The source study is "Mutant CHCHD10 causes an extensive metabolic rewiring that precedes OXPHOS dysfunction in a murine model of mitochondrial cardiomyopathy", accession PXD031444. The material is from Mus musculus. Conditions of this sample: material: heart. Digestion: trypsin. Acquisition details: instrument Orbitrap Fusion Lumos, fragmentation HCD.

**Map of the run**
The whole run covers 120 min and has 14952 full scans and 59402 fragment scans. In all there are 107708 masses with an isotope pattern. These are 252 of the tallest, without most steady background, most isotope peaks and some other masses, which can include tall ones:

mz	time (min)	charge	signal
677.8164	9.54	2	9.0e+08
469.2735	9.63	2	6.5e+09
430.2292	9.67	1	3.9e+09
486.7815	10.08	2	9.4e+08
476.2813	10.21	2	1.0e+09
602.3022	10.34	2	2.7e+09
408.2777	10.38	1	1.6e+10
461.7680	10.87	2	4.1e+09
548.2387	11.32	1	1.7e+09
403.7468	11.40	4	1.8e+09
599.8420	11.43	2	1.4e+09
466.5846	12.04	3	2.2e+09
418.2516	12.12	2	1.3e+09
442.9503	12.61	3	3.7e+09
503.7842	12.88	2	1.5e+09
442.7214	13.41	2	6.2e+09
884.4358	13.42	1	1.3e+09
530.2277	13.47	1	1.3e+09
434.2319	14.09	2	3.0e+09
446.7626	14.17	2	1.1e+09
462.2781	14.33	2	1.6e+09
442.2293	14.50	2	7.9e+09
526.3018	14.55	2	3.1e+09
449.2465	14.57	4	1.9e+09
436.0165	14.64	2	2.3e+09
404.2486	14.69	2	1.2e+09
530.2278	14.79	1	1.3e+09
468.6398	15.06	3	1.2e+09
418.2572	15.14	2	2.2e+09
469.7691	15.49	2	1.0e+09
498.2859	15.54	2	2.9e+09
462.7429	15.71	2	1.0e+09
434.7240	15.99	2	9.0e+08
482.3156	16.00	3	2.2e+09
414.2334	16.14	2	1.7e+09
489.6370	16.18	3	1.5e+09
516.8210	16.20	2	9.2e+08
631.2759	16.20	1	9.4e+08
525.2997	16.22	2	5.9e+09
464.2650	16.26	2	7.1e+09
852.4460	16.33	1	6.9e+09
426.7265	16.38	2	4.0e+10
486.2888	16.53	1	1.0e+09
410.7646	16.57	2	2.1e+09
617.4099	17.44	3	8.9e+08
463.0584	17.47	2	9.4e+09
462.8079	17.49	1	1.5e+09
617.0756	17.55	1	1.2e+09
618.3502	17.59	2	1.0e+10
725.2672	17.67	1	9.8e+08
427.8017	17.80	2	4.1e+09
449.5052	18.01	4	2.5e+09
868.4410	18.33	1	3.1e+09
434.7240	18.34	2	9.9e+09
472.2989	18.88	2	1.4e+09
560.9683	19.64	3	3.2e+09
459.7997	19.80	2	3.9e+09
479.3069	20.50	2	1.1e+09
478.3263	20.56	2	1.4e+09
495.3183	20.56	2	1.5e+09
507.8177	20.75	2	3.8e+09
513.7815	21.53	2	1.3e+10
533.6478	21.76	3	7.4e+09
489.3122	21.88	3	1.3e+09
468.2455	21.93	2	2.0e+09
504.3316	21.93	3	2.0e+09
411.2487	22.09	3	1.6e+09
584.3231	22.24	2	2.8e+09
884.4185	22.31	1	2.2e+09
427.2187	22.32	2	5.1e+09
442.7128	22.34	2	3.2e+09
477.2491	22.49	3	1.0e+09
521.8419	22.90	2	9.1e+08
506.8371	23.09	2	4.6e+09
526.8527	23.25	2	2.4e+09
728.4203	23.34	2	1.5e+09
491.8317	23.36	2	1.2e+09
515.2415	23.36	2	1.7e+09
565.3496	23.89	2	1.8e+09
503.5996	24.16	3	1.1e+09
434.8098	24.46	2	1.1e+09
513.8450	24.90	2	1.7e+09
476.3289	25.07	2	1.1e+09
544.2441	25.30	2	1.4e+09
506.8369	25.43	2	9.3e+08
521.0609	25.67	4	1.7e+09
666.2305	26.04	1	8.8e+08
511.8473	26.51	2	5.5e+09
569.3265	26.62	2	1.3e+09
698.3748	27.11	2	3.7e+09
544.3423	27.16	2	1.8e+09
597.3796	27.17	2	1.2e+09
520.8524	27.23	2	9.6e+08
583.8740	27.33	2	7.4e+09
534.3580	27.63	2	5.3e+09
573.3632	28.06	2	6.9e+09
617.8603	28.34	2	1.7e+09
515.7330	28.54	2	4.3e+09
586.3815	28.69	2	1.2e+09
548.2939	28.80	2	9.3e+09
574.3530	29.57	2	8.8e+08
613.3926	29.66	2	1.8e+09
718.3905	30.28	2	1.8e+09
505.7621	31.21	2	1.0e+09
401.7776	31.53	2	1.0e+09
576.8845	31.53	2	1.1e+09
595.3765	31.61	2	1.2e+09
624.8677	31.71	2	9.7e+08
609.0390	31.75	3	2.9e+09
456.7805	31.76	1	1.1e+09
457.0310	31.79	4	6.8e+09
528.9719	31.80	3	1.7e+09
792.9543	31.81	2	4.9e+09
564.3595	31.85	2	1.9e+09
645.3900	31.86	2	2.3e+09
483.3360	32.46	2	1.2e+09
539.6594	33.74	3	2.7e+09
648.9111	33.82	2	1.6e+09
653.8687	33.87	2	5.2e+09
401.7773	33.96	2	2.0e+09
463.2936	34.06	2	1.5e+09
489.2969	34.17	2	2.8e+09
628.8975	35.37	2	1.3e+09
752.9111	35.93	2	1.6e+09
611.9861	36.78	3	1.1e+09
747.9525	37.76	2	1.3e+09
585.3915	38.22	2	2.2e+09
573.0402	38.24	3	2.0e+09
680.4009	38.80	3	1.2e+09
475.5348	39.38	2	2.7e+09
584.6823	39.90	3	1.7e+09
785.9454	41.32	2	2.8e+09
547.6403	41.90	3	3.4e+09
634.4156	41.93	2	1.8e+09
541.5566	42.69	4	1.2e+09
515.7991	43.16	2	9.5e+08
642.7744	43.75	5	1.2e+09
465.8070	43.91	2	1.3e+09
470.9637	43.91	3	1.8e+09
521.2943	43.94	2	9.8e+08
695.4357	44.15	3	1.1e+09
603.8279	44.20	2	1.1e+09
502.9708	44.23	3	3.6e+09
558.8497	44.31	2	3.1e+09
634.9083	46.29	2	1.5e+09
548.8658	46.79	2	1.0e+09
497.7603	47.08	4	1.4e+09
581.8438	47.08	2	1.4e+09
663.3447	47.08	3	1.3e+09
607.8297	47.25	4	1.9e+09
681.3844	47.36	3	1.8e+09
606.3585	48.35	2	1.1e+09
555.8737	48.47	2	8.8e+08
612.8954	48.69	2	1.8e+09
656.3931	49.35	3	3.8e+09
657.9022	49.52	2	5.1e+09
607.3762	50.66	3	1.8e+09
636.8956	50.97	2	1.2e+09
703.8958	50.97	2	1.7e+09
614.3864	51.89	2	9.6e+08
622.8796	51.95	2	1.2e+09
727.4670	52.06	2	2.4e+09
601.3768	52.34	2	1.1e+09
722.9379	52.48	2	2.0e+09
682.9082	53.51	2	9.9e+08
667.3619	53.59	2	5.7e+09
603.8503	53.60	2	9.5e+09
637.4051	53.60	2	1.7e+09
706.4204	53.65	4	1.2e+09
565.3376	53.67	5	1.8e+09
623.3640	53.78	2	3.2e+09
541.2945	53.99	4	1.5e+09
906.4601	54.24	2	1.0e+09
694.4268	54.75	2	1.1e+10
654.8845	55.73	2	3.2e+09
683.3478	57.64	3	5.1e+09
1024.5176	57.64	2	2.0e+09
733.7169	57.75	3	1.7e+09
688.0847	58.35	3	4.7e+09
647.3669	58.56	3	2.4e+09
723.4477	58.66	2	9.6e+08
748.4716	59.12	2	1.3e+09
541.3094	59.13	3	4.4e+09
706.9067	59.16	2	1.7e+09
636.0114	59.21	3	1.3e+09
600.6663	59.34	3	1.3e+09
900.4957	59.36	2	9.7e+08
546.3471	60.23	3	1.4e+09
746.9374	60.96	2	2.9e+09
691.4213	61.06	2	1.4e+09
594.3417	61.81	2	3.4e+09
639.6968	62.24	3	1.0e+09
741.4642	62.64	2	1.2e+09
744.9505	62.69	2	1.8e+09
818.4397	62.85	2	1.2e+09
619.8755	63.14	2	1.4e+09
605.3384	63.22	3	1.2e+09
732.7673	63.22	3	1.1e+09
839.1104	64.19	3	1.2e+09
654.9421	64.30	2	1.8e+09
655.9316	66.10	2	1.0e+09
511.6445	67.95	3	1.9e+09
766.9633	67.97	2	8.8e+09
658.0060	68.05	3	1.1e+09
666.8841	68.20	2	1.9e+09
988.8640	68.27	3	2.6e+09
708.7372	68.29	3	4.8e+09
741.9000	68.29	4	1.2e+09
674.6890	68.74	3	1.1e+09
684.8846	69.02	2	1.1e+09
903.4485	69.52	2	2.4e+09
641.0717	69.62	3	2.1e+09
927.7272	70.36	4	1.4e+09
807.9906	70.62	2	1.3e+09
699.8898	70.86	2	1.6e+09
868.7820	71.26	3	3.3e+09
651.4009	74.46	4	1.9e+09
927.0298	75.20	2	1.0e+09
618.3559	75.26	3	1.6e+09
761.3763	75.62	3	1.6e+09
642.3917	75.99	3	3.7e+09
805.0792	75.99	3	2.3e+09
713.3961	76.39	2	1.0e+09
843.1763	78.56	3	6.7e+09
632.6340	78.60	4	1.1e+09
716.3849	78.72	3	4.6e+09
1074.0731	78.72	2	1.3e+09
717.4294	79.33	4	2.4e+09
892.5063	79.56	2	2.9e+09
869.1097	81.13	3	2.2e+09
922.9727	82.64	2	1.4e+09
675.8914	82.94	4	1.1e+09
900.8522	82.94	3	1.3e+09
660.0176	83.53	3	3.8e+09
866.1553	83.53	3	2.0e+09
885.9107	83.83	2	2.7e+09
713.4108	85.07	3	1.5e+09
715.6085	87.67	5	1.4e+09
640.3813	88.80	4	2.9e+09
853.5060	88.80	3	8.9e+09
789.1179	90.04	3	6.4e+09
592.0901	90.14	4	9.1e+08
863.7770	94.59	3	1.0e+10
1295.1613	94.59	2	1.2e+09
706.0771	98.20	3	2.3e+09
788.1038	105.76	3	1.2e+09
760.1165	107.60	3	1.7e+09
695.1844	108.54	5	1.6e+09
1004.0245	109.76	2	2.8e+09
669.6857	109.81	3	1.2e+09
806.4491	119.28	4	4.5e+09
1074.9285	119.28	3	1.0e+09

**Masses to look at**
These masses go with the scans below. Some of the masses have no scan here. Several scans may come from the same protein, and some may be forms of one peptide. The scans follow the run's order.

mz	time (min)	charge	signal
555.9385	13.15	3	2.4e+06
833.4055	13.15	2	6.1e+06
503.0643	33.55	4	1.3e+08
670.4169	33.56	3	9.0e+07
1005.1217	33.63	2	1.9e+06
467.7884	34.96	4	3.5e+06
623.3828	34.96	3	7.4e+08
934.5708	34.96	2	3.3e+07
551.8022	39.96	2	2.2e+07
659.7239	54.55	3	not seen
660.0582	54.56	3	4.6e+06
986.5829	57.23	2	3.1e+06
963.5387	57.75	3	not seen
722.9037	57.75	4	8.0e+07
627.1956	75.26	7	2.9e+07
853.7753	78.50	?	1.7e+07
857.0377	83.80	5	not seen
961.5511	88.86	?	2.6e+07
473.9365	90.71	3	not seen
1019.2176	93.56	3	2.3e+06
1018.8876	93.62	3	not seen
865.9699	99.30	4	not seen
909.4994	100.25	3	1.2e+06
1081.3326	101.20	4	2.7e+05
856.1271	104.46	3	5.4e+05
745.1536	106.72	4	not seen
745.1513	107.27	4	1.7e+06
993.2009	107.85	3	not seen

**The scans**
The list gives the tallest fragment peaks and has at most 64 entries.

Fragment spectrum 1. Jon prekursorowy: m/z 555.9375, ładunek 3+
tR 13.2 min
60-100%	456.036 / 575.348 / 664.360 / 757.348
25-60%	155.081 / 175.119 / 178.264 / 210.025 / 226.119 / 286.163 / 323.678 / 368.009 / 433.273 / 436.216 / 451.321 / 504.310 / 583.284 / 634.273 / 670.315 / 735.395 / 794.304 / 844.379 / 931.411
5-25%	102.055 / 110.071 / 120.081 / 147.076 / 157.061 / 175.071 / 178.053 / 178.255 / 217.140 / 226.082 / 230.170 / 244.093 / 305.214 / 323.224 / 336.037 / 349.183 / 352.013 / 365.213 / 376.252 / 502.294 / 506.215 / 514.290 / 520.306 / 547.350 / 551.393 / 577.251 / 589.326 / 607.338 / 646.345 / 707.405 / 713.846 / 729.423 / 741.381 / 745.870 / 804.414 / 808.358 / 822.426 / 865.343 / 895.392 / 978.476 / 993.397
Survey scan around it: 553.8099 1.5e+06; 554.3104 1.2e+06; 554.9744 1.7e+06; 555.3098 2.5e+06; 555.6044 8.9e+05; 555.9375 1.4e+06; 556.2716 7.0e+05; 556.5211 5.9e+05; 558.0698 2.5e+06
Peak identities: {"664.360": "b4", "757.348": "y7", "670.315": "y6", "436.216": "y4", "433.273": "b1", "583.284": "y5", "844.379": "y8", "931.411": "y9", "735.395": "b5", "175.119": "y1", "520.306": "b2", "607.338": "b3", "120.081": "imm(F)", "707.405": "a5", "646.345": "b4-H2O", "349.183": "y3", "305.214": "tag ion", "804.414": "b6-H2O", "822.426": "b6", "978.476": "b8-H2O", "502.294": "b2-H2O", "589.326": "b3-H2O"}
Rank 1: (+304.21)-QSSGASSSSFSSSR [0.99]
Source protein: ATP-dependent RNA helicase DDX3X (Ddx3x, Q62167)

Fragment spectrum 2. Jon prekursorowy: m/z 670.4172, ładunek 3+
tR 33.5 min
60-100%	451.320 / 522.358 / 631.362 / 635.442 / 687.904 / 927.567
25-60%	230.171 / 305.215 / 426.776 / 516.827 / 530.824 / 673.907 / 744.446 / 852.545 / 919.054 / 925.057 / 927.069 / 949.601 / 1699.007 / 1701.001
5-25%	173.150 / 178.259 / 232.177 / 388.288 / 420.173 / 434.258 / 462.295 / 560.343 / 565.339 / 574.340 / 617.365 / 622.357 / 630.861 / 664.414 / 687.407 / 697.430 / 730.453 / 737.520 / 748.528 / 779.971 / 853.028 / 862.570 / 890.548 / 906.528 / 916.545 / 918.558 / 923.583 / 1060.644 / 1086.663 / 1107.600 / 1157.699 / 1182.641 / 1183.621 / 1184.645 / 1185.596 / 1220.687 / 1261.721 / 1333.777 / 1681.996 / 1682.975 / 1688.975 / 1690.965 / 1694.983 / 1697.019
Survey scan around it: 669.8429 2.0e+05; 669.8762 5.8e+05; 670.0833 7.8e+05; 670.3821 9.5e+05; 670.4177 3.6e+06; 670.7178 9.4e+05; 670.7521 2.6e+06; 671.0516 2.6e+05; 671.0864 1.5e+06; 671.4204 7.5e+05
Peak identities: {"631.362": "b6++", "522.358": "y2", "451.320": "y1", "687.904": "b7++", "635.442": "y3", "426.776": "b2++", "530.824": "b4++", "852.545": "b2", "744.446": "b8++", "949.601": "y6", "305.215": "tag ion", "574.340": "b5++", "748.528": "y4", "862.570": "y5", "622.357": "b6-H2O++", "664.414": "parent-H2O+++", "1157.699": "y8", "779.971": "b9++", "462.295": "b3++", "1086.663": "y7", "565.339": "b5-H2O++", "1261.721": "b6", "1060.644": "b4", "923.583": "b3", "737.520": "b1"}
Rank 1: (+304.21)-K(+304.21)DAHSNLLAK(+304.21) [0.99]
Source protein: Protein NipSnap homolog 2 (Nipsnap2, O55126)

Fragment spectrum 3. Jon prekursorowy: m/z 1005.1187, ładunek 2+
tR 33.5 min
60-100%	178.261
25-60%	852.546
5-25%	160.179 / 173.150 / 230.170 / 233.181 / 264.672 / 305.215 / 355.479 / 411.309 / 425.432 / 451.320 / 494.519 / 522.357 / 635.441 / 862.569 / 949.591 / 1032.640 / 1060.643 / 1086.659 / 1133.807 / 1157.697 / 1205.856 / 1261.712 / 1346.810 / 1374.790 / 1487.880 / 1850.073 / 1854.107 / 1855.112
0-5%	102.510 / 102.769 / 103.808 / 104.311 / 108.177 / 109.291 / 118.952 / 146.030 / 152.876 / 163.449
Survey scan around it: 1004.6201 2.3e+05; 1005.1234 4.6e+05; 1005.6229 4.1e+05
The same neutral mass as scan 2, at another charge and at about the same time. Recurring here: that scan's b6, y1, y2, y3, y5, y6, y7 and y8.
Peak identities: {"852.546": "b2", "451.320": "y1", "1261.712": "b6", "522.357": "y2", "1374.790": "b7", "1157.697": "y8", "1487.880": "b8", "635.441": "y3", "305.215": "tag ion", "1060.643": "b4", "949.591": "y6", "1032.640": "a4", "1346.810": "a7", "862.569": "y5", "1086.659": "y7"}
Rank 1: (+304.21)-K(+304.21)DAHSNLLAK(+304.21) [0.99]
Source protein: Protein NipSnap homolog 2 (Nipsnap2, O55126)

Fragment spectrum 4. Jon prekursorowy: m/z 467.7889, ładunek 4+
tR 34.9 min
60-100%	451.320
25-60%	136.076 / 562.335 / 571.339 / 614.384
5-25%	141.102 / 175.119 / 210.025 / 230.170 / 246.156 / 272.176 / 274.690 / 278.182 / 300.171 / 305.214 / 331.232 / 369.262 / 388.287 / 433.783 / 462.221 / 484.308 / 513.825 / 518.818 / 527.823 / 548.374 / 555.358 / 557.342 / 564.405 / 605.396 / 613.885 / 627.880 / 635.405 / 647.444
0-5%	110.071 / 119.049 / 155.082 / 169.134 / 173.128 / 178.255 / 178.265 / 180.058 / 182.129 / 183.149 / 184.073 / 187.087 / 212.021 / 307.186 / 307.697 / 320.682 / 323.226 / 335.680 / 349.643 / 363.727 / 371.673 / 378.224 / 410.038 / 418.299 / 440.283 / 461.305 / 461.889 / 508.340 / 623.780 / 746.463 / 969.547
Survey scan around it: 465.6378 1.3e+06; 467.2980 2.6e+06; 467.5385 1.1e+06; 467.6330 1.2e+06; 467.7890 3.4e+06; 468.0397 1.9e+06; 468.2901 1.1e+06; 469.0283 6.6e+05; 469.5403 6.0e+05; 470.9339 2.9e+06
Peak identities: {"451.320": "y1", "136.076": "imm(Y)", "614.384": "y2", "571.339": "b5++", "562.335": "b5-H2O++", "433.783": "b2++", "527.823": "b4++", "305.214": "tag ion", "369.262": "b1++", "518.818": "b4-H2O++", "484.308": "b3++", "627.880": "b6++", "307.697": "y2++"}
Rank 1: (+304.21)-K(+304.21)ETSSLYK(+304.21) [0.99]
Source protein: Protein NipSnap homolog 2 (Nipsnap2, O55126)

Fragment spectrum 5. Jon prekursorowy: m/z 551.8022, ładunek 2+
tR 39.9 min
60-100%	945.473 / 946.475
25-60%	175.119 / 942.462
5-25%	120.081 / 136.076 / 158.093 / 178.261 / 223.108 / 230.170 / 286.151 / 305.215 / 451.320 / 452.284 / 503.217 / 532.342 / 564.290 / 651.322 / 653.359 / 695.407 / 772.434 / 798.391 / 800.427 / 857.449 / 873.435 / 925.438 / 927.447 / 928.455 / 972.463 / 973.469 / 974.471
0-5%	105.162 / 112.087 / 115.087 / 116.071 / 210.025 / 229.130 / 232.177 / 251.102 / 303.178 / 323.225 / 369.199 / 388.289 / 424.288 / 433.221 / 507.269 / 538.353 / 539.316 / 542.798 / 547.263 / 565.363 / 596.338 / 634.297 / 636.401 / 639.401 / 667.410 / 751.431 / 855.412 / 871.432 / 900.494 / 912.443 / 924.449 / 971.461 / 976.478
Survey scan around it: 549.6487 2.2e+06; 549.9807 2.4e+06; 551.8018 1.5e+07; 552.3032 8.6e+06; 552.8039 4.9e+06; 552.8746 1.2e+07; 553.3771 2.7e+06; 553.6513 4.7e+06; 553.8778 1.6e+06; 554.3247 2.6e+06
Peak identities: {"175.119": "y1", "653.359": "b4", "857.449": "b6", "120.081": "imm(F)", "158.093": "y1-NH3", "651.322": "y7", "286.151": "y3-NH3", "800.427": "b5", "452.284": "b1", "305.215": "tag ion", "564.290": "y6", "772.434": "a5", "542.798": "parent-H2O++", "424.288": "a1", "433.221": "y4-NH3", "539.316": "b2", "229.130": "y2-NH3", "112.087": "imm(R-NH3)", "596.338": "b3", "634.297": "y7-NH3", "303.178": "y3", "507.269": "y5", "547.263": "y6-NH3"}
Rank 1: (+304.21)-FSGGFGAR [0.99]
Source protein: ATP-dependent RNA helicase DDX3X (Ddx3x, Q62167) (or a close relative)

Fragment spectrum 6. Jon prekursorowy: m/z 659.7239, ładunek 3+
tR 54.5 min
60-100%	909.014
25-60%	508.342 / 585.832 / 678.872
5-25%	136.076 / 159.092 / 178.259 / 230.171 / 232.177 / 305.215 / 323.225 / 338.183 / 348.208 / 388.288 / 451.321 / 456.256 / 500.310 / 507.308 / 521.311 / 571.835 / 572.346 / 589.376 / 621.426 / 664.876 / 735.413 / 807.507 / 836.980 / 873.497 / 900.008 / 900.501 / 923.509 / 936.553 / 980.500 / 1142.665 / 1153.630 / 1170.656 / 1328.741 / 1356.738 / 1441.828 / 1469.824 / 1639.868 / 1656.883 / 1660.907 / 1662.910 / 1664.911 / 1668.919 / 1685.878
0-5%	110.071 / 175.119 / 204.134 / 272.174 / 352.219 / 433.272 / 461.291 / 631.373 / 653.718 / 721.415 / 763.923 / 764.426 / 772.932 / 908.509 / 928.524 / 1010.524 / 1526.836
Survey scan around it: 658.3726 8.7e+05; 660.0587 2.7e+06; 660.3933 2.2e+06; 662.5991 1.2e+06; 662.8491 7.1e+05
Peak identities: {"508.342": "y2", "585.832": "b8++", "678.872": "b9++", "1170.656": "b8", "735.413": "b10++", "451.321": "y1", "621.426": "y3", "159.092": "imm(W)", "305.215": "tag ion", "1441.828": "a10", "807.507": "y4", "1356.738": "b9", "1153.630": "b8-NH3", "572.346": "b2-NH3", "1469.824": "b10", "1142.665": "a8", "936.553": "y5", "589.376": "b2", "521.311": "b7++", "1328.741": "a9", "456.256": "b6-NH3++", "1526.836": "b11", "653.718": "parent-H2O+++", "764.426": "b11++ M+1", "433.272": "b1", "763.923": "b11++", "928.524": "b6"}
Rank 1: (+304.21)-QRPGQGLEWIGK(+304.21) [0.99]
Source protein: Ig-like domain-containing protein (Q9D8L4)

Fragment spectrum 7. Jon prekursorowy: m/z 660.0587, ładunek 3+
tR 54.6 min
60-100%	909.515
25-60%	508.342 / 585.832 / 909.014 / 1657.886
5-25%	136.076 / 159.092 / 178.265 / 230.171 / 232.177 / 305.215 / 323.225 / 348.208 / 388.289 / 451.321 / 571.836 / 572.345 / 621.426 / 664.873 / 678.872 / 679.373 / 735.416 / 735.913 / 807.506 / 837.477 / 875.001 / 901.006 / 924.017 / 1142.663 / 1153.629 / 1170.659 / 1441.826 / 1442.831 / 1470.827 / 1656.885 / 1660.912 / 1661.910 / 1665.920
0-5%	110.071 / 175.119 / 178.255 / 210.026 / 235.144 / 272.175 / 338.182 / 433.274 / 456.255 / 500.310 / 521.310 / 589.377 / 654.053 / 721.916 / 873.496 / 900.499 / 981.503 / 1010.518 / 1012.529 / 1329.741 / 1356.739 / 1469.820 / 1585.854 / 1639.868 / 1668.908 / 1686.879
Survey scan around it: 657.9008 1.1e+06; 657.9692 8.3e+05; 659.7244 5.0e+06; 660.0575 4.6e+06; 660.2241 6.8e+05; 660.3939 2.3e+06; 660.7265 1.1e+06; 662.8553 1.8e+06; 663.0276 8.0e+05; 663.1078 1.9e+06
Peak identities: {"508.342": "y2", "585.832": "b8++", "679.373": "b9++ M+1", "1170.659": "b8", "621.426": "y3", "678.872": "b9++", "451.321": "y1", "159.092": "imm(W)", "305.215": "tag ion", "807.506": "y4", "735.913": "b10++ M+1", "572.345": "b2-NH3", "735.416": "b10++", "1442.831": "a10 M+1", "1441.826": "a10", "1153.629": "b8-NH3", "1142.663": "a8", "1470.827": "b10 M+1", "456.255": "b6-NH3++", "589.377": "b2", "1356.739": "b9", "433.274": "b1", "1469.820": "b10", "654.053": "parent-NH3+++", "521.310": "b7++"}
Rank 1: (+304.21)-QRPGQGLEWIGK(+304.21) via the M+1 peak [0.99]
Source protein: Ig-like domain-containing protein (Q9D8L4)

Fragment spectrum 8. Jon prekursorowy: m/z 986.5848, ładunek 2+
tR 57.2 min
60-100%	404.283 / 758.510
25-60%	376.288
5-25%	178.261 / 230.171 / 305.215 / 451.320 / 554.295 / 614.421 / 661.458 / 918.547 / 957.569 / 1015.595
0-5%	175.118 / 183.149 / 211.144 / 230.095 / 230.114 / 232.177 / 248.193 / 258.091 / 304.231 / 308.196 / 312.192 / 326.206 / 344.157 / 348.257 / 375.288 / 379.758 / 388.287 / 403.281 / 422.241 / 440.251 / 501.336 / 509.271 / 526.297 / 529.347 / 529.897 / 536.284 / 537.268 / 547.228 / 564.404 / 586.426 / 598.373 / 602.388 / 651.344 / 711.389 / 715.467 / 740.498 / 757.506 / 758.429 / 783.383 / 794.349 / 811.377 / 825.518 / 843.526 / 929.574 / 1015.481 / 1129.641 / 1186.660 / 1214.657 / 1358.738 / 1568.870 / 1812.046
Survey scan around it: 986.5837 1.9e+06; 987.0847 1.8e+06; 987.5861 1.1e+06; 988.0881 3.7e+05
Peak identities: {"758.510": "y4", "404.283": "b1", "376.288": "a1", "1015.595": "y6", "305.215": "tag ion", "451.320": "y1", "661.458": "y3", "957.569": "b6", "614.421": "b3", "554.295": "internal PITQN", "918.547": "y5", "715.467": "b4", "258.091": "internal PC(+57.02)", "843.526": "b5", "1568.870": "y11", "586.426": "a3", "1129.641": "y7", "440.251": "internal PITQ", "740.498": "y4-H2O", "211.144": "internal PI", "183.149": "internal PI-CO", "501.336": "b2", "564.404": "y2", "1214.657": "b8", "312.192": "internal PIT", "1186.660": "a8", "230.114": "internal TQ", "344.157": "internal TQN", "1358.738": "y9", "825.518": "b5-H2O", "230.095": "internal PC(+57.02)-CO", "651.344": "internal PITQNP", "308.196": "internal PPL", "929.574": "a6"}
Rank 1: (+304.21)-VPITQNPC(+57.02)PPLK(+304.21) [0.99]
Source protein: Ig-like domain-containing protein (Q9D8L4)

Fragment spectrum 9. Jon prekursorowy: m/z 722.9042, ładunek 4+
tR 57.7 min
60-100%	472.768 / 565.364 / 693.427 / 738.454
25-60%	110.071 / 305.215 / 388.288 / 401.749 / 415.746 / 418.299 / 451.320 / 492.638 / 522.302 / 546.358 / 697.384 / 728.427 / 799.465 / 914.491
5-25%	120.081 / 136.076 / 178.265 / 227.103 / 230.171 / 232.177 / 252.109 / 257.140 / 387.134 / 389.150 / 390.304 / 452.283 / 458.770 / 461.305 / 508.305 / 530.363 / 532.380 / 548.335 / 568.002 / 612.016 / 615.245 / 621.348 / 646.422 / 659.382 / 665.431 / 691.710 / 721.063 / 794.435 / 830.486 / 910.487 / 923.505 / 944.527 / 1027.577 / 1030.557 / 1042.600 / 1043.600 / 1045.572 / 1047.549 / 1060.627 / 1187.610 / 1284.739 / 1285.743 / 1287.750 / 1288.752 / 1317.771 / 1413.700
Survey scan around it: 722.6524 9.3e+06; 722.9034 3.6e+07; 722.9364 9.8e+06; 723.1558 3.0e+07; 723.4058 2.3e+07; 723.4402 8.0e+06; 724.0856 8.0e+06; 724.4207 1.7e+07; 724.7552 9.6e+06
Peak identities: {"472.768": "b5++", "565.364": "y2", "693.427": "b3", "738.454": "b7++", "492.638": "b7+++", "305.215": "tag ion", "546.358": "b2", "451.320": "y1", "110.071": "imm(H)", "728.427": "y3", "415.746": "b4++", "697.384": "b12+++", "799.465": "y4", "914.491": "y5", "418.299": "b1", "522.302": "b6++", "665.431": "a3", "136.076": "imm(Y)", "646.422": "internal NVK(+304.21)", "1413.700": "y9", "387.134": "internal PEC(+57.02)", "615.245": "internal PEC(+57.02)LD", "1043.600": "b6", "830.486": "b4", "120.081": "imm(F)", "944.527": "b5", "923.505": "y10++", "1045.572": "b12++", "227.103": "internal PE", "568.002": "b9+++", "721.063": "b13+++", "621.348": "b10+++", "548.335": "y2-NH3", "389.150": "internal C(+57.02)LD", "1027.577": "y6", "1187.610": "y7", "532.380": "internal VK(+304.21)", "252.109": "internal HN", "530.363": "internal K(+304.21)P", "390.304": "a1"}
Rank 1: (+304.21)-LQFHNVK(+304.21)PEC(+57.02)LDAYNK(+304.21) [0.99]
Source protein: Protein NipSnap homolog 2 (Nipsnap2, O55126)

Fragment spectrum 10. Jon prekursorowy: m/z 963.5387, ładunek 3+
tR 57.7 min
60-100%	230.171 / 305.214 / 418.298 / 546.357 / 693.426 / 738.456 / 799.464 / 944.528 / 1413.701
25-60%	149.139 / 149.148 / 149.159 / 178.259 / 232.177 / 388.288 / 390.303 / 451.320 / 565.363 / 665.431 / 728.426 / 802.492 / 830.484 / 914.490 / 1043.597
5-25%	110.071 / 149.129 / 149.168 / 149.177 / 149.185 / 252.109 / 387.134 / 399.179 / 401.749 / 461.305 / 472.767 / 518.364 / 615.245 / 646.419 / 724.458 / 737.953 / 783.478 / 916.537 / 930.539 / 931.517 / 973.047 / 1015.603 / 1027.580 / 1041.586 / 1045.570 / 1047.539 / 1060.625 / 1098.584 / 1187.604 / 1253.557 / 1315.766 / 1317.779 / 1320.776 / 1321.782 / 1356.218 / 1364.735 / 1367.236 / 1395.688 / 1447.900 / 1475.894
Same neutral mass as scan 9, at another charge and at about the same time. Recurring here: that scan's y1, y2, y3, y4, y5, y6, y7 and y9.
Peak identities: {"546.357": "b2", "305.214": "tag ion", "944.528": "b5", "418.298": "b1", "799.464": "y4", "1413.701": "y9", "738.456": "b7++", "693.426": "b3", "451.320": "y1", "1043.597": "b6", "565.363": "y2", "830.484": "b4", "728.426": "y3", "390.303": "a1", "914.490": "y5", "665.431": "a3", "802.492": "a4", "1015.603": "a6", "615.245": "internal PEC(+57.02)LD", "1045.570": "b12++", "472.767": "b5++", "1187.604": "y7", "110.071": "imm(H)", "916.537": "a5", "646.419": "internal NVK(+304.21)", "1475.894": "b7", "1027.580": "y6", "387.134": "internal PEC(+57.02)", "252.109": "internal HN", "783.478": "internal HNVK(+304.21)", "518.364": "a2", "1447.900": "a7", "931.517": "b10++", "973.047": "y11++", "1395.688": "y9-H2O", "1098.584": "y13++", "399.179": "internal FHN"}
Rank 1: (+304.21)-LQFHNVK(+304.21)PEC(+57.02)LDAYNK(+304.21) [0.99]
Source protein: Protein NipSnap homolog 2 (Nipsnap2, O55126)

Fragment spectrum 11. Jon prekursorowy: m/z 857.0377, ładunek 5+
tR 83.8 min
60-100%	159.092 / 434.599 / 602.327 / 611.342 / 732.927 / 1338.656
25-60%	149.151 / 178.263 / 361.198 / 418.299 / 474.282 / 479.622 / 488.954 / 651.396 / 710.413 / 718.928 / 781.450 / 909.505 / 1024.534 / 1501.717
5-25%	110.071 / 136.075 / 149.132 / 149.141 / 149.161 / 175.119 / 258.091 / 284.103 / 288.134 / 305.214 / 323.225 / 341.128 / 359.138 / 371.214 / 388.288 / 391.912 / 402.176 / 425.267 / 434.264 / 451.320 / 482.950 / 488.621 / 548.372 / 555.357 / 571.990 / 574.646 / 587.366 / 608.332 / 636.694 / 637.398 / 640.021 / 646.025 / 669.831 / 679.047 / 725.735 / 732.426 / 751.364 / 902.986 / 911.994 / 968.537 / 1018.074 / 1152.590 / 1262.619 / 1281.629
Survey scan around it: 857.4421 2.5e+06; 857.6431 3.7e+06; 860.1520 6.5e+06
Peak identities: {"732.927": "b7++", "159.092": "imm(W)", "611.342": "y4", "434.599": "b6+++", "1338.656": "y11", "488.954": "b7+++", "651.396": "b6++", "361.198": "y2", "909.505": "y7", "1501.717": "y12", "418.299": "b1", "1024.534": "y8", "474.282": "y3", "710.413": "y5", "781.450": "y6", "1152.590": "y9", "587.366": "b5++", "175.119": "y1", "574.646": "b9+++", "646.025": "b11+++", "555.357": "b2", "1018.074": "b12++", "391.912": "b5+++", "341.128": "internal PC(+57.02)T-H2O", "305.214": "tag ion", "136.075": "imm(Y)", "751.364": "y12++", "679.047": "b12+++", "902.986": "b10-H2O++", "968.537": "b11++", "608.332": "b10+++", "911.994": "b10++", "359.138": "internal PC(+57.02)T", "402.176": "internal TWN", "288.134": "internal TW", "1281.629": "y10", "110.071": "imm(H)", "258.091": "internal PC(+57.02)", "669.831": "y11++", "371.214": "b4++"}
Rank 1: (+304.21)-IHEGK(+304.21)QYPC(+57.02)TLVGTWNTWYGEQDQAVHLWR [0.99]
Source protein: Protein NipSnap homolog 2 (Nipsnap2, O55126)

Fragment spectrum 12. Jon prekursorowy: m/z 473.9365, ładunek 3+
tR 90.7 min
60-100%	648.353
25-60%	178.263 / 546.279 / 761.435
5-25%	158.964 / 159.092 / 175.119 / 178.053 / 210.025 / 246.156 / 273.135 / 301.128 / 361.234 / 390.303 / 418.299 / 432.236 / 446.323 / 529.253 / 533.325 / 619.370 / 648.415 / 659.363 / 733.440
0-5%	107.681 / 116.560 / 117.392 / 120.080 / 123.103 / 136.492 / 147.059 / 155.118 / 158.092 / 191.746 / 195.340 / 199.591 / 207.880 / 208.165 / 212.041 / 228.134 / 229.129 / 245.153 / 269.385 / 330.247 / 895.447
Peak identities: {"648.353": "b3", "546.279": "y4", "761.435": "b4", "175.119": "y1", "659.363": "y5", "533.325": "b2", "432.236": "y3", "418.299": "b1", "246.156": "y2", "529.253": "y4-NH3", "159.092": "imm(W)", "733.440": "a4", "301.128": "internal NW", "390.303": "a1", "273.135": "internal NW-CO", "228.134": "internal IN", "229.129": "y2-NH3", "158.092": "y1-NH3"}
Rank 1: (+304.21)-LDDLINWAR [0.99]
Source protein: NADH dehydrogenase [ubiquinone] iron-sulfur protein 7, mitochondrial (Ndufs7, Q9DC70)

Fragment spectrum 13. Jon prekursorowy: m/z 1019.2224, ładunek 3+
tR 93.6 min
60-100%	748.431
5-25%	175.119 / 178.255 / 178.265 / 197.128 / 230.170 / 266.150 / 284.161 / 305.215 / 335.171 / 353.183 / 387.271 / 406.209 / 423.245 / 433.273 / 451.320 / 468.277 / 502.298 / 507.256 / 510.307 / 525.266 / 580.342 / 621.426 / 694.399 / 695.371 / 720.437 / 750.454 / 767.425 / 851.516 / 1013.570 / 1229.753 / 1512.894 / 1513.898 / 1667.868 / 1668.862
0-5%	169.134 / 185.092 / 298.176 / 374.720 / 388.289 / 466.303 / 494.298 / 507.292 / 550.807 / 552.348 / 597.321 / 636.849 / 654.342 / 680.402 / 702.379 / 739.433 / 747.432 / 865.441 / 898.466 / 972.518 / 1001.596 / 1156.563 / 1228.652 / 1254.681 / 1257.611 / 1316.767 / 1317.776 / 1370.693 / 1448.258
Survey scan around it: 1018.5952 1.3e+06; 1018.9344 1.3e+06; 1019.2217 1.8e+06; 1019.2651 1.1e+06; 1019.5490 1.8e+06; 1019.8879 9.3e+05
Peak identities: {"1668.862": "y14 M+1", "387.271": "y3", "694.399": "b7++", "1667.868": "y14", "305.215": "tag ion", "175.119": "y1", "767.425": "b4", "468.277": "b1", "502.298": "y4", "898.466": "b5", "1257.611": "y10", "597.321": "b2", "1370.693": "y11", "654.342": "b3", "1156.563": "y9", "865.441": "y7", "739.433": "a4", "702.379": "y6"}
Rank 1: (+304.21)-YEGLMGK(+304.21)PSILTYQYAEDVIR via the M+1 peak [0.99]
Source protein: Haloacid dehalogenase-like hydrolase domain-containing 5 (Hdhd5, Q91WM2)

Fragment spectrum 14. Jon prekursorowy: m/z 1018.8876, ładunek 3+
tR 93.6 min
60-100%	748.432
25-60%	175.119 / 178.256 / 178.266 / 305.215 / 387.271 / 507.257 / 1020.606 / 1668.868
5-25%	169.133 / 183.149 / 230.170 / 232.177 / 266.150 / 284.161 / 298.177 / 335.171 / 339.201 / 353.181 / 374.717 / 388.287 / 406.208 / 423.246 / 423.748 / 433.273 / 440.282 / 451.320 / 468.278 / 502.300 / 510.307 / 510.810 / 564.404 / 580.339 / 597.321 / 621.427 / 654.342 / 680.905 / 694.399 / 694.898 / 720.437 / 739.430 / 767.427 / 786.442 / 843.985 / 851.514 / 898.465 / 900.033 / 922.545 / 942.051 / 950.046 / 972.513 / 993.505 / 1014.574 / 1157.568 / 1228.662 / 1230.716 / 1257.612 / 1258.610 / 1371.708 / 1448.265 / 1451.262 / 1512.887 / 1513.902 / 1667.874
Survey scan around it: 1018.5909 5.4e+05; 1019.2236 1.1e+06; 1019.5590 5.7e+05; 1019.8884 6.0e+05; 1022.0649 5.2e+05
Peak identities: {"1668.868": "y14 M+1", "305.215": "tag ion", "387.271": "y3", "175.119": "y1", "1667.874": "y14", "694.898": "b7++ M+1", "694.399": "b7++", "767.427": "b4", "502.300": "y4", "440.282": "a1", "468.278": "b1", "654.342": "b3", "898.465": "b5", "298.177": "internal PSI", "739.430": "a4", "597.321": "b2", "1257.612": "y10", "993.505": "y8", "786.442": "b9++", "950.046": "b12++"}
Rank 1: (+304.21)-YEGLMGK(+304.21)PSILTYQYAEDVIR [0.99]
Source protein: Haloacid dehalogenase-like hydrolase domain-containing 5 (Hdhd5, Q91WM2)
Probable second peptide in the scan: (+304.21)-QFPAPPASATLGVPVSPLPATEGLK(+304.21), charge 3, m/z 1018.59; its peaks: y1 451.320, y2 564.404, b2 580.339, y3 621.427, b4 748.432, y5 851.514, y12 1512.887

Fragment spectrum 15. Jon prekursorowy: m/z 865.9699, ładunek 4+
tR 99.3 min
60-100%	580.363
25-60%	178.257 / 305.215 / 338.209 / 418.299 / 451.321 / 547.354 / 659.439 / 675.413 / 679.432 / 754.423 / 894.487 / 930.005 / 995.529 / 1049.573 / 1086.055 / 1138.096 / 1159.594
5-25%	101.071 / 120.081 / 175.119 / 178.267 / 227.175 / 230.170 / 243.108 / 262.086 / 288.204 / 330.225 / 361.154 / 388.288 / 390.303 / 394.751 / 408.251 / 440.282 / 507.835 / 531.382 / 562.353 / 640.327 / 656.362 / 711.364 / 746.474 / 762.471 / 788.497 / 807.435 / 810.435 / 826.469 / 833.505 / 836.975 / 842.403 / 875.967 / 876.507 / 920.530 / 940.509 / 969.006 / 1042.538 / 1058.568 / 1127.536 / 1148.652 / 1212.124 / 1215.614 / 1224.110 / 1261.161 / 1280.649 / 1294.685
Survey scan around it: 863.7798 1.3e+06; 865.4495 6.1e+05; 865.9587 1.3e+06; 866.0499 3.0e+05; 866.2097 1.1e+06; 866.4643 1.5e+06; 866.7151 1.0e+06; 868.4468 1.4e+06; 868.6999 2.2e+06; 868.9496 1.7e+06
Peak identities: {"547.354": "b2", "1086.055": "y18++", "754.423": "y13++", "338.209": "b3++", "1159.594": "y19++", "675.413": "b3", "305.215": "tag ion", "1224.110": "y20++", "969.006": "y16++", "288.204": "y2", "1042.538": "y17++", "120.081": "imm(F)", "1280.649": "y21++", "875.967": "y15++", "788.497": "b4", "175.119": "y1", "394.751": "b4++", "1058.568": "y9", "101.071": "imm(Q)", "1294.685": "y11-NH3", "807.435": "y6", "656.362": "y11++", "810.435": "y14-NH3++", "507.835": "b6++"}
Rank 1: K(+304.21)NQLLLEFSFWNEPVPRPGPNIYELR [0.99]
Source protein: Protein NipSnap homolog 2 (Nipsnap2, O55126)

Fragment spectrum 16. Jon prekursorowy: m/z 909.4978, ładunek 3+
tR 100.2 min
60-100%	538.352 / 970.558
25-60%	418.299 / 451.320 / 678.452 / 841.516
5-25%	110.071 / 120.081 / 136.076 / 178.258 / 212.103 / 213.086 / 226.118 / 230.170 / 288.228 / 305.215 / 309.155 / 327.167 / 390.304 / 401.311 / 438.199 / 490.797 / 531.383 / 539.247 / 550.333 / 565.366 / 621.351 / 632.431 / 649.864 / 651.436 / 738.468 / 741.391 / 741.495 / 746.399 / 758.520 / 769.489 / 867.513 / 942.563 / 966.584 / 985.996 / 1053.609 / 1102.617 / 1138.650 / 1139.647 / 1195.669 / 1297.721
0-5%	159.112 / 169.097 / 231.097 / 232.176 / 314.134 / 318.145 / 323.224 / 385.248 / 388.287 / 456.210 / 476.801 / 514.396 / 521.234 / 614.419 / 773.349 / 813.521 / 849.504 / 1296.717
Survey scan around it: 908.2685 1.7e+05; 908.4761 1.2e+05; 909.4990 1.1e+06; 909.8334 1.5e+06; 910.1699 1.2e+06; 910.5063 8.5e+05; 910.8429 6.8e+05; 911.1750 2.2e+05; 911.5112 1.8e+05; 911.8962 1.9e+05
Peak identities: {"970.558": "b5", "538.352": "y2", "451.320": "y1", "678.452": "b3", "841.516": "b4", "418.299": "b1", "565.366": "b2", "867.513": "y5", "738.468": "y4", "1139.647": "b7 M+1", "651.436": "y3", "136.076": "imm(Y)", "1138.650": "b7", "120.081": "imm(F)", "226.118": "internal PAG", "305.215": "tag ion", "327.167": "internal PAGT", "390.304": "a1", "942.563": "a5", "213.086": "internal TE-H2O", "1053.609": "y7", "1297.721": "b9 M+1", "966.584": "y6", "1195.669": "b8", "849.504": "y5-H2O", "456.210": "internal PAGTE", "231.097": "internal TE", "813.521": "a4", "1296.717": "b9", "169.097": "internal PA"}
Rank 1: (+304.21)-LFLYEPAGTETFSVESISK(+304.21) [0.99]
Source protein: N-acyl-aromatic-L-amino acid amidohydrolase (carboxylate-forming) (Acy3, Q91XE4)

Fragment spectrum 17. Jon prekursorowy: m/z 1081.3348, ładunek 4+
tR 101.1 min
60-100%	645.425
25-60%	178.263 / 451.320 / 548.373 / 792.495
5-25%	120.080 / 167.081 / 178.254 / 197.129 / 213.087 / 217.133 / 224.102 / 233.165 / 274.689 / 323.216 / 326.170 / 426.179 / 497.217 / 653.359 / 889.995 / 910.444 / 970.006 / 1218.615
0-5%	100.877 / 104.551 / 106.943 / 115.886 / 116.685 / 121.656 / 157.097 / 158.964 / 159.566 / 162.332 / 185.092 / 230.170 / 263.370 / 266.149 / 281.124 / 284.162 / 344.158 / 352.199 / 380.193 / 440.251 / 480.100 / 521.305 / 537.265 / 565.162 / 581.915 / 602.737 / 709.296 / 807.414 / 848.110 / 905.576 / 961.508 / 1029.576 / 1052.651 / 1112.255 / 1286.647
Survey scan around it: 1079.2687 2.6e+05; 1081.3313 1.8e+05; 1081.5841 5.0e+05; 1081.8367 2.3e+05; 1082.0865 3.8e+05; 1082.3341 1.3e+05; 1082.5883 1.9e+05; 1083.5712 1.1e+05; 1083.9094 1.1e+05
Peak identities: {"645.425": "y3", "548.373": "y2", "451.320": "y1", "792.495": "y4", "323.216": "y3++", "653.359": "b6", "497.217": "internal PPC(+57.02)AA", "970.006": "b14++", "167.081": "internal PS-H2O", "213.087": "internal PD", "910.444": "b8", "326.170": "internal PDL", "197.129": "b2", "889.995": "b13++", "274.689": "y2++", "120.080": "imm(F)", "426.179": "internal PPC(+57.02)A", "1052.651": "y6", "344.158": "internal TQN", "266.149": "internal PSV-H2O", "521.305": "b5-H2O", "1029.576": "internal PPLK(+304.21)EC(+57.02)", "157.097": "internal PS-CO", "185.092": "internal PS", "440.251": "internal PITQ", "284.162": "internal PSV", "905.576": "y5"}
Rank 1: VPITQNPC(+57.02)PPLK(+304.21)EC(+57.02)PPC(+57.02)AAPDLLGGPSVFIFPPK(+304.21) [0.90]
Source protein: Ig-like domain-containing protein (Q9D8L4)

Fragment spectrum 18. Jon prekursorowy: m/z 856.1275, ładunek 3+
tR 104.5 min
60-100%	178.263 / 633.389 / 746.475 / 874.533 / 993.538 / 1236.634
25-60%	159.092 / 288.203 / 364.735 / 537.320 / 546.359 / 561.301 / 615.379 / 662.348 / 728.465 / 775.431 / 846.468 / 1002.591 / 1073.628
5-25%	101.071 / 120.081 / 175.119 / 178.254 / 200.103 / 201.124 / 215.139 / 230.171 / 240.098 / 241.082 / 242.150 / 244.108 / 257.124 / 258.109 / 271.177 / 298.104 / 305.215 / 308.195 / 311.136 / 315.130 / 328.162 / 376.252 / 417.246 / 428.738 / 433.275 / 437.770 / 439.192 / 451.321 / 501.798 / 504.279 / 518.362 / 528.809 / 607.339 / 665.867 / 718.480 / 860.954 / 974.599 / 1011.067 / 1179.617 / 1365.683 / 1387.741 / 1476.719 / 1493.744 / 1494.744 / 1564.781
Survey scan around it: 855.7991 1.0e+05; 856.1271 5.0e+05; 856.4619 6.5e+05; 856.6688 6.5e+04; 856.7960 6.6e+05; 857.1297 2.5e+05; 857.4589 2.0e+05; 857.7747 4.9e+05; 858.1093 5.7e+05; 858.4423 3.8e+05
Peak identities: {"633.389": "b4", "993.538": "y9", "746.475": "b5", "874.533": "b6", "1236.634": "y11", "546.359": "b3", "846.468": "y8", "615.379": "b4-H2O", "159.092": "imm(W)", "775.431": "y7", "662.348": "y6", "561.301": "y5", "1002.591": "b7", "288.203": "y2", "728.465": "b5-H2O", "1073.628": "b8", "376.252": "b1", "175.119": "y1", "101.071": "imm(Q)", "1179.617": "y10", "1365.683": "y12", "433.275": "b2", "257.124": "internal QQ", "1494.744": "y13 M+1", "240.098": "internal QE-H2O", "200.103": "internal QA", "242.150": "internal LQ", "718.480": "a5", "1493.744": "y13", "504.279": "y4", "258.109": "internal QE", "1476.719": "y13-NH3", "315.130": "internal QEG", "1564.781": "y14", "120.081": "imm(F)", "244.108": "internal GW", "518.362": "a3", "328.162": "internal QQA", "271.177": "y2-NH3", "201.124": "internal LS", "1387.741": "b11", "305.215": "tag ion", "417.246": "y3", "215.139": "internal LT", "974.599": "a7"}
Rank 1: (+304.21)-AGLSLQQAQEGWFALTGSELR [0.99]
Source protein: Arf-GAP with Rho-GAP domain, ANK repeat and PH domain-containing protein 1 (Arap1, Q4LDD4)

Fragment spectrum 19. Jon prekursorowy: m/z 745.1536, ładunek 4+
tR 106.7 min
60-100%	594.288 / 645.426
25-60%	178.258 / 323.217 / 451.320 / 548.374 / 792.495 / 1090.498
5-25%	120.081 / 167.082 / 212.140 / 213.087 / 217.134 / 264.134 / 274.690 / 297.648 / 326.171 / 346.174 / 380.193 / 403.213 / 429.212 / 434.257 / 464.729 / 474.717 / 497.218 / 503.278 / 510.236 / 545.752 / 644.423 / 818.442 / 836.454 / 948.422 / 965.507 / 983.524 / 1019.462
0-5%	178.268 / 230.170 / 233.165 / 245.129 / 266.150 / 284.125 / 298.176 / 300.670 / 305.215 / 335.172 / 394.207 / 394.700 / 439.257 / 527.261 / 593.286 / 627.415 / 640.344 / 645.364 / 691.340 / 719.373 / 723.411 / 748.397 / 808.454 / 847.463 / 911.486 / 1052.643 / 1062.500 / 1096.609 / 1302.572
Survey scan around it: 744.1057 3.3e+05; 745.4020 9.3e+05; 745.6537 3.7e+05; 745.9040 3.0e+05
Against scan 17, the neutral mass is about 1344.72 Da lighter. Shared peaks include scan 17's y1, y2, y2++, y3, y3++, y4 and y6.
Peak identities: {"645.426": "y3", "594.288": "b2", "548.374": "y2", "1090.498": "b7", "323.217": "y3++", "451.320": "y1", "792.495": "y4", "120.081": "imm(F)", "1019.462": "b6", "213.087": "internal PD", "274.690": "y2++", "326.171": "internal PDL", "434.257": "b1", "948.422": "b5", "497.218": "internal PPC(+57.02)AA", "217.134": "internal FP-CO", "439.257": "internal PDLL", "1302.572": "b9", "691.340": "b3", "305.215": "tag ion", "284.125": "internal APD", "245.129": "internal FP", "1062.500": "a7", "1052.643": "y6", "627.415": "y3-H2O"}
Rank 1: (+304.21)-EC(+57.02)PPC(+57.02)AAPDLLGGPSVFIFPPK(+304.21) [0.99]
Source protein: Ig-like domain-containing protein (Q9D8L4)

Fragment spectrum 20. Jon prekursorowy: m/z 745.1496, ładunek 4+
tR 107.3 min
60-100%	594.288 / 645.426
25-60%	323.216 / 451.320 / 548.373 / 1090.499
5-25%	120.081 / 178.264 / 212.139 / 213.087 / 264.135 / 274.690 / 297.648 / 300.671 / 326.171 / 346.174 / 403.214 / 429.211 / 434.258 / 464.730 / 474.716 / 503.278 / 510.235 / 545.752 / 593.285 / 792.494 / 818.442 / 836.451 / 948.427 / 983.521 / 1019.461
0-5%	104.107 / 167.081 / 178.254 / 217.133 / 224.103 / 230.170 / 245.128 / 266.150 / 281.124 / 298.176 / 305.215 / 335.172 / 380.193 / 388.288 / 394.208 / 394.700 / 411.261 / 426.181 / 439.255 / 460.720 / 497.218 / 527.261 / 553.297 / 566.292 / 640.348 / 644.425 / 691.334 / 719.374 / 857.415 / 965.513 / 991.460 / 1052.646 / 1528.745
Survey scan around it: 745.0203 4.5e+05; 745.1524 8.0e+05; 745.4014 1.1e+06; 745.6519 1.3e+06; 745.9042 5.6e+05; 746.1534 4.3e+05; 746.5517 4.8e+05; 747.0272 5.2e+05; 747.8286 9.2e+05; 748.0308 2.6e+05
Same precursor as scan 19. Shared peaks include that scan's b7, y1, y2, y2++, y3, y3++, y4 and y6.
Peak identities: {"645.426": "y3", "594.288": "b2", "548.373": "y2", "1090.499": "b7", "323.216": "y3++", "451.320": "y1", "120.081": "imm(F)", "792.494": "y4", "1019.461": "b6", "213.087": "internal PD", "326.171": "internal PDL", "274.690": "y2++", "434.258": "b1", "948.427": "b5", "566.292": "a2", "305.215": "tag ion", "691.334": "b3", "1052.646": "y6", "426.181": "internal PPC(+57.02)A", "439.255": "internal PDLL", "991.460": "a6", "217.133": "internal FP-CO", "1528.745": "b11", "553.297": "internal PDLLGG", "497.218": "internal PPC(+57.02)AA", "245.128": "internal FP"}
Rank 1: (+304.21)-EC(+57.02)PPC(+57.02)AAPDLLGGPSVFIFPPK(+304.21) [0.99]
Source protein: Ig-like domain-containing protein (Q9D8L4)

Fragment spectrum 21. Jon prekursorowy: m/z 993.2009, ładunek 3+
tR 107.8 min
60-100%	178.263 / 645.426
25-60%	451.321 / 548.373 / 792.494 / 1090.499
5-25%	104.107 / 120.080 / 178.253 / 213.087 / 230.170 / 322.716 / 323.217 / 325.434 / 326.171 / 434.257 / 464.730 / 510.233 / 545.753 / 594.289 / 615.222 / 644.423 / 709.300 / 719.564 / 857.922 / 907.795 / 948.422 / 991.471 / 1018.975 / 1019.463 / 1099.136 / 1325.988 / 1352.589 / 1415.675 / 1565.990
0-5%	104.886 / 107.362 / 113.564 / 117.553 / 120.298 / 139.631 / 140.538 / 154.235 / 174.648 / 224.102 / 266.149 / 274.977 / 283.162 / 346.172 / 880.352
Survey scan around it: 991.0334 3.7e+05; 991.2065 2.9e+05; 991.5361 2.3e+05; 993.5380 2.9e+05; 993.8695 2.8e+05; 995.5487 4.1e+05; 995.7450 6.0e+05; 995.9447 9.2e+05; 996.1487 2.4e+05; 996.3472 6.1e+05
The same neutral mass as scan 19, in a different charge state. The peaks in common include scan 19's b5, b6, b7, y1, y2, y3, y3++ and y4.
Peak identities: {"645.426": "y3", "1090.499": "b7", "548.373": "y2", "451.321": "y1", "792.494": "y4", "594.289": "b2", "1019.463": "b6", "326.171": "internal PDL", "323.217": "y3++", "434.257": "b1", "1415.675": "b10", "213.087": "internal PD", "948.422": "b5", "120.080": "imm(F)", "991.471": "a6"}
Rank 1: (+304.21)-EC(+57.02)PPC(+57.02)AAPDLLGGPSVFIFPPK(+304.21) [0.90]
Source protein: Ig-like domain-containing protein (Q9D8L4)

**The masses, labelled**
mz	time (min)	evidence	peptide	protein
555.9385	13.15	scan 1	(+304.21)-QSSGASSSSFSSSR	Ddx3x
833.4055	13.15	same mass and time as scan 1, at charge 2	(+304.21)-QSSGASSSSFSSSR	Ddx3x
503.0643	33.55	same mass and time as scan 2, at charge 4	(+304.21)-K(+304.21)DAHSNLLAK(+304.21)	Nipsnap2
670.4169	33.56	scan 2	(+304.21)-K(+304.21)DAHSNLLAK(+304.21)	Nipsnap2
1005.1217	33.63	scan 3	(+304.21)-K(+304.21)DAHSNLLAK(+304.21)	Nipsnap2
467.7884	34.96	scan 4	(+304.21)-K(+304.21)ETSSLYK(+304.21)	Nipsnap2
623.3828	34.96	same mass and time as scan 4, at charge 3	(+304.21)-K(+304.21)ETSSLYK(+304.21)	Nipsnap2
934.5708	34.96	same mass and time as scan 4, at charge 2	(+304.21)-K(+304.21)ETSSLYK(+304.21)	Nipsnap2
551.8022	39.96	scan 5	(+304.21)-FSGGFGAR	Ddx3x (or a close relative)
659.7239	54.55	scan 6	(+304.21)-QRPGQGLEWIGK(+304.21)	Ig-like domain-containing protein (Q9D8L4)
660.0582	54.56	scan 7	(+304.21)-QRPGQGLEWIGK(+304.21) via the M+1 peak	Ig-like domain-containing protein (Q9D8L4)
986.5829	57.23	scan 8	(+304.21)-VPITQNPC(+57.02)PPLK(+304.21)	Ig-like domain-containing protein (Q9D8L4)
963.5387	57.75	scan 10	(+304.21)-LQFHNVK(+304.21)PEC(+57.02)LDAYNK(+304.21)	Nipsnap2
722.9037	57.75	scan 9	(+304.21)-LQFHNVK(+304.21)PEC(+57.02)LDAYNK(+304.21)	Nipsnap2
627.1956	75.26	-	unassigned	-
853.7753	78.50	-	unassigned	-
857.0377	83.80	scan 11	(+304.21)-IHEGK(+304.21)QYPC(+57.02)TLVGTWNTWYGEQDQAVHLWR	Nipsnap2
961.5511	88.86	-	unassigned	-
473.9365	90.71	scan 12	(+304.21)-LDDLINWAR	Ndufs7
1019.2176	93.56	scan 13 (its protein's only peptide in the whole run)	(+304.21)-YEGLMGK(+304.21)PSILTYQYAEDVIR via the M+1 peak	Hdhd5 (rests on one peptide)
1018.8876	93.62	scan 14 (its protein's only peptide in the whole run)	(+304.21)-YEGLMGK(+304.21)PSILTYQYAEDVIR	Hdhd5 (rests on one peptide)
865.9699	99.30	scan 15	K(+304.21)NQLLLEFSFWNEPVPRPGPNIYELR	Nipsnap2
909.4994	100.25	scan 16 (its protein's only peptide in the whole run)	(+304.21)-LFLYEPAGTETFSVESISK(+304.21)	Acy3 (rests on one peptide)
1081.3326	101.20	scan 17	VPITQNPC(+57.02)PPLK(+304.21)EC(+57.02)PPC(+57.02)AAPDLLGGPSVFIFPPK(+304.21)	Ig-like domain-containing protein (Q9D8L4)
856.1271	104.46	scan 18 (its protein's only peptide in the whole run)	(+304.21)-AGLSLQQAQEGWFALTGSELR	Arap1 (rests on one peptide)
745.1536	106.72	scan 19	(+304.21)-EC(+57.02)PPC(+57.02)AAPDLLGGPSVFIFPPK(+304.21)	Ig-like domain-containing protein (Q9D8L4)
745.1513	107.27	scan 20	(+304.21)-EC(+57.02)PPC(+57.02)AAPDLLGGPSVFIFPPK(+304.21)	Ig-like domain-containing protein (Q9D8L4)
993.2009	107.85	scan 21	(+304.21)-EC(+57.02)PPC(+57.02)AAPDLLGGPSVFIFPPK(+304.21)	Ig-like domain-containing protein (Q9D8L4)

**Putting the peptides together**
- Scans 1 and 5: 2 peptides of ATP-dependent RNA helicase DDX3X (Ddx3x, Q62167). These scans cover residues 593-600 and 604-617 of its 662 residues. 1 of the peptides could also come from a close relative.
- Scans 2, 3, 4, 9, 10, 11 and 15: 5 peptides of Protein NipSnap homolog 2 (Nipsnap2, O55126). These scans cover residues 53-86, 95-124 and 160-185 of its 281 residues.
- Scans 6, 7, 8, 17, 19, 20 and 21: 4 peptides of Ig-like domain-containing protein (Q9D8L4). These scans cover residues 58-69 and 239-272 of its 473 residues.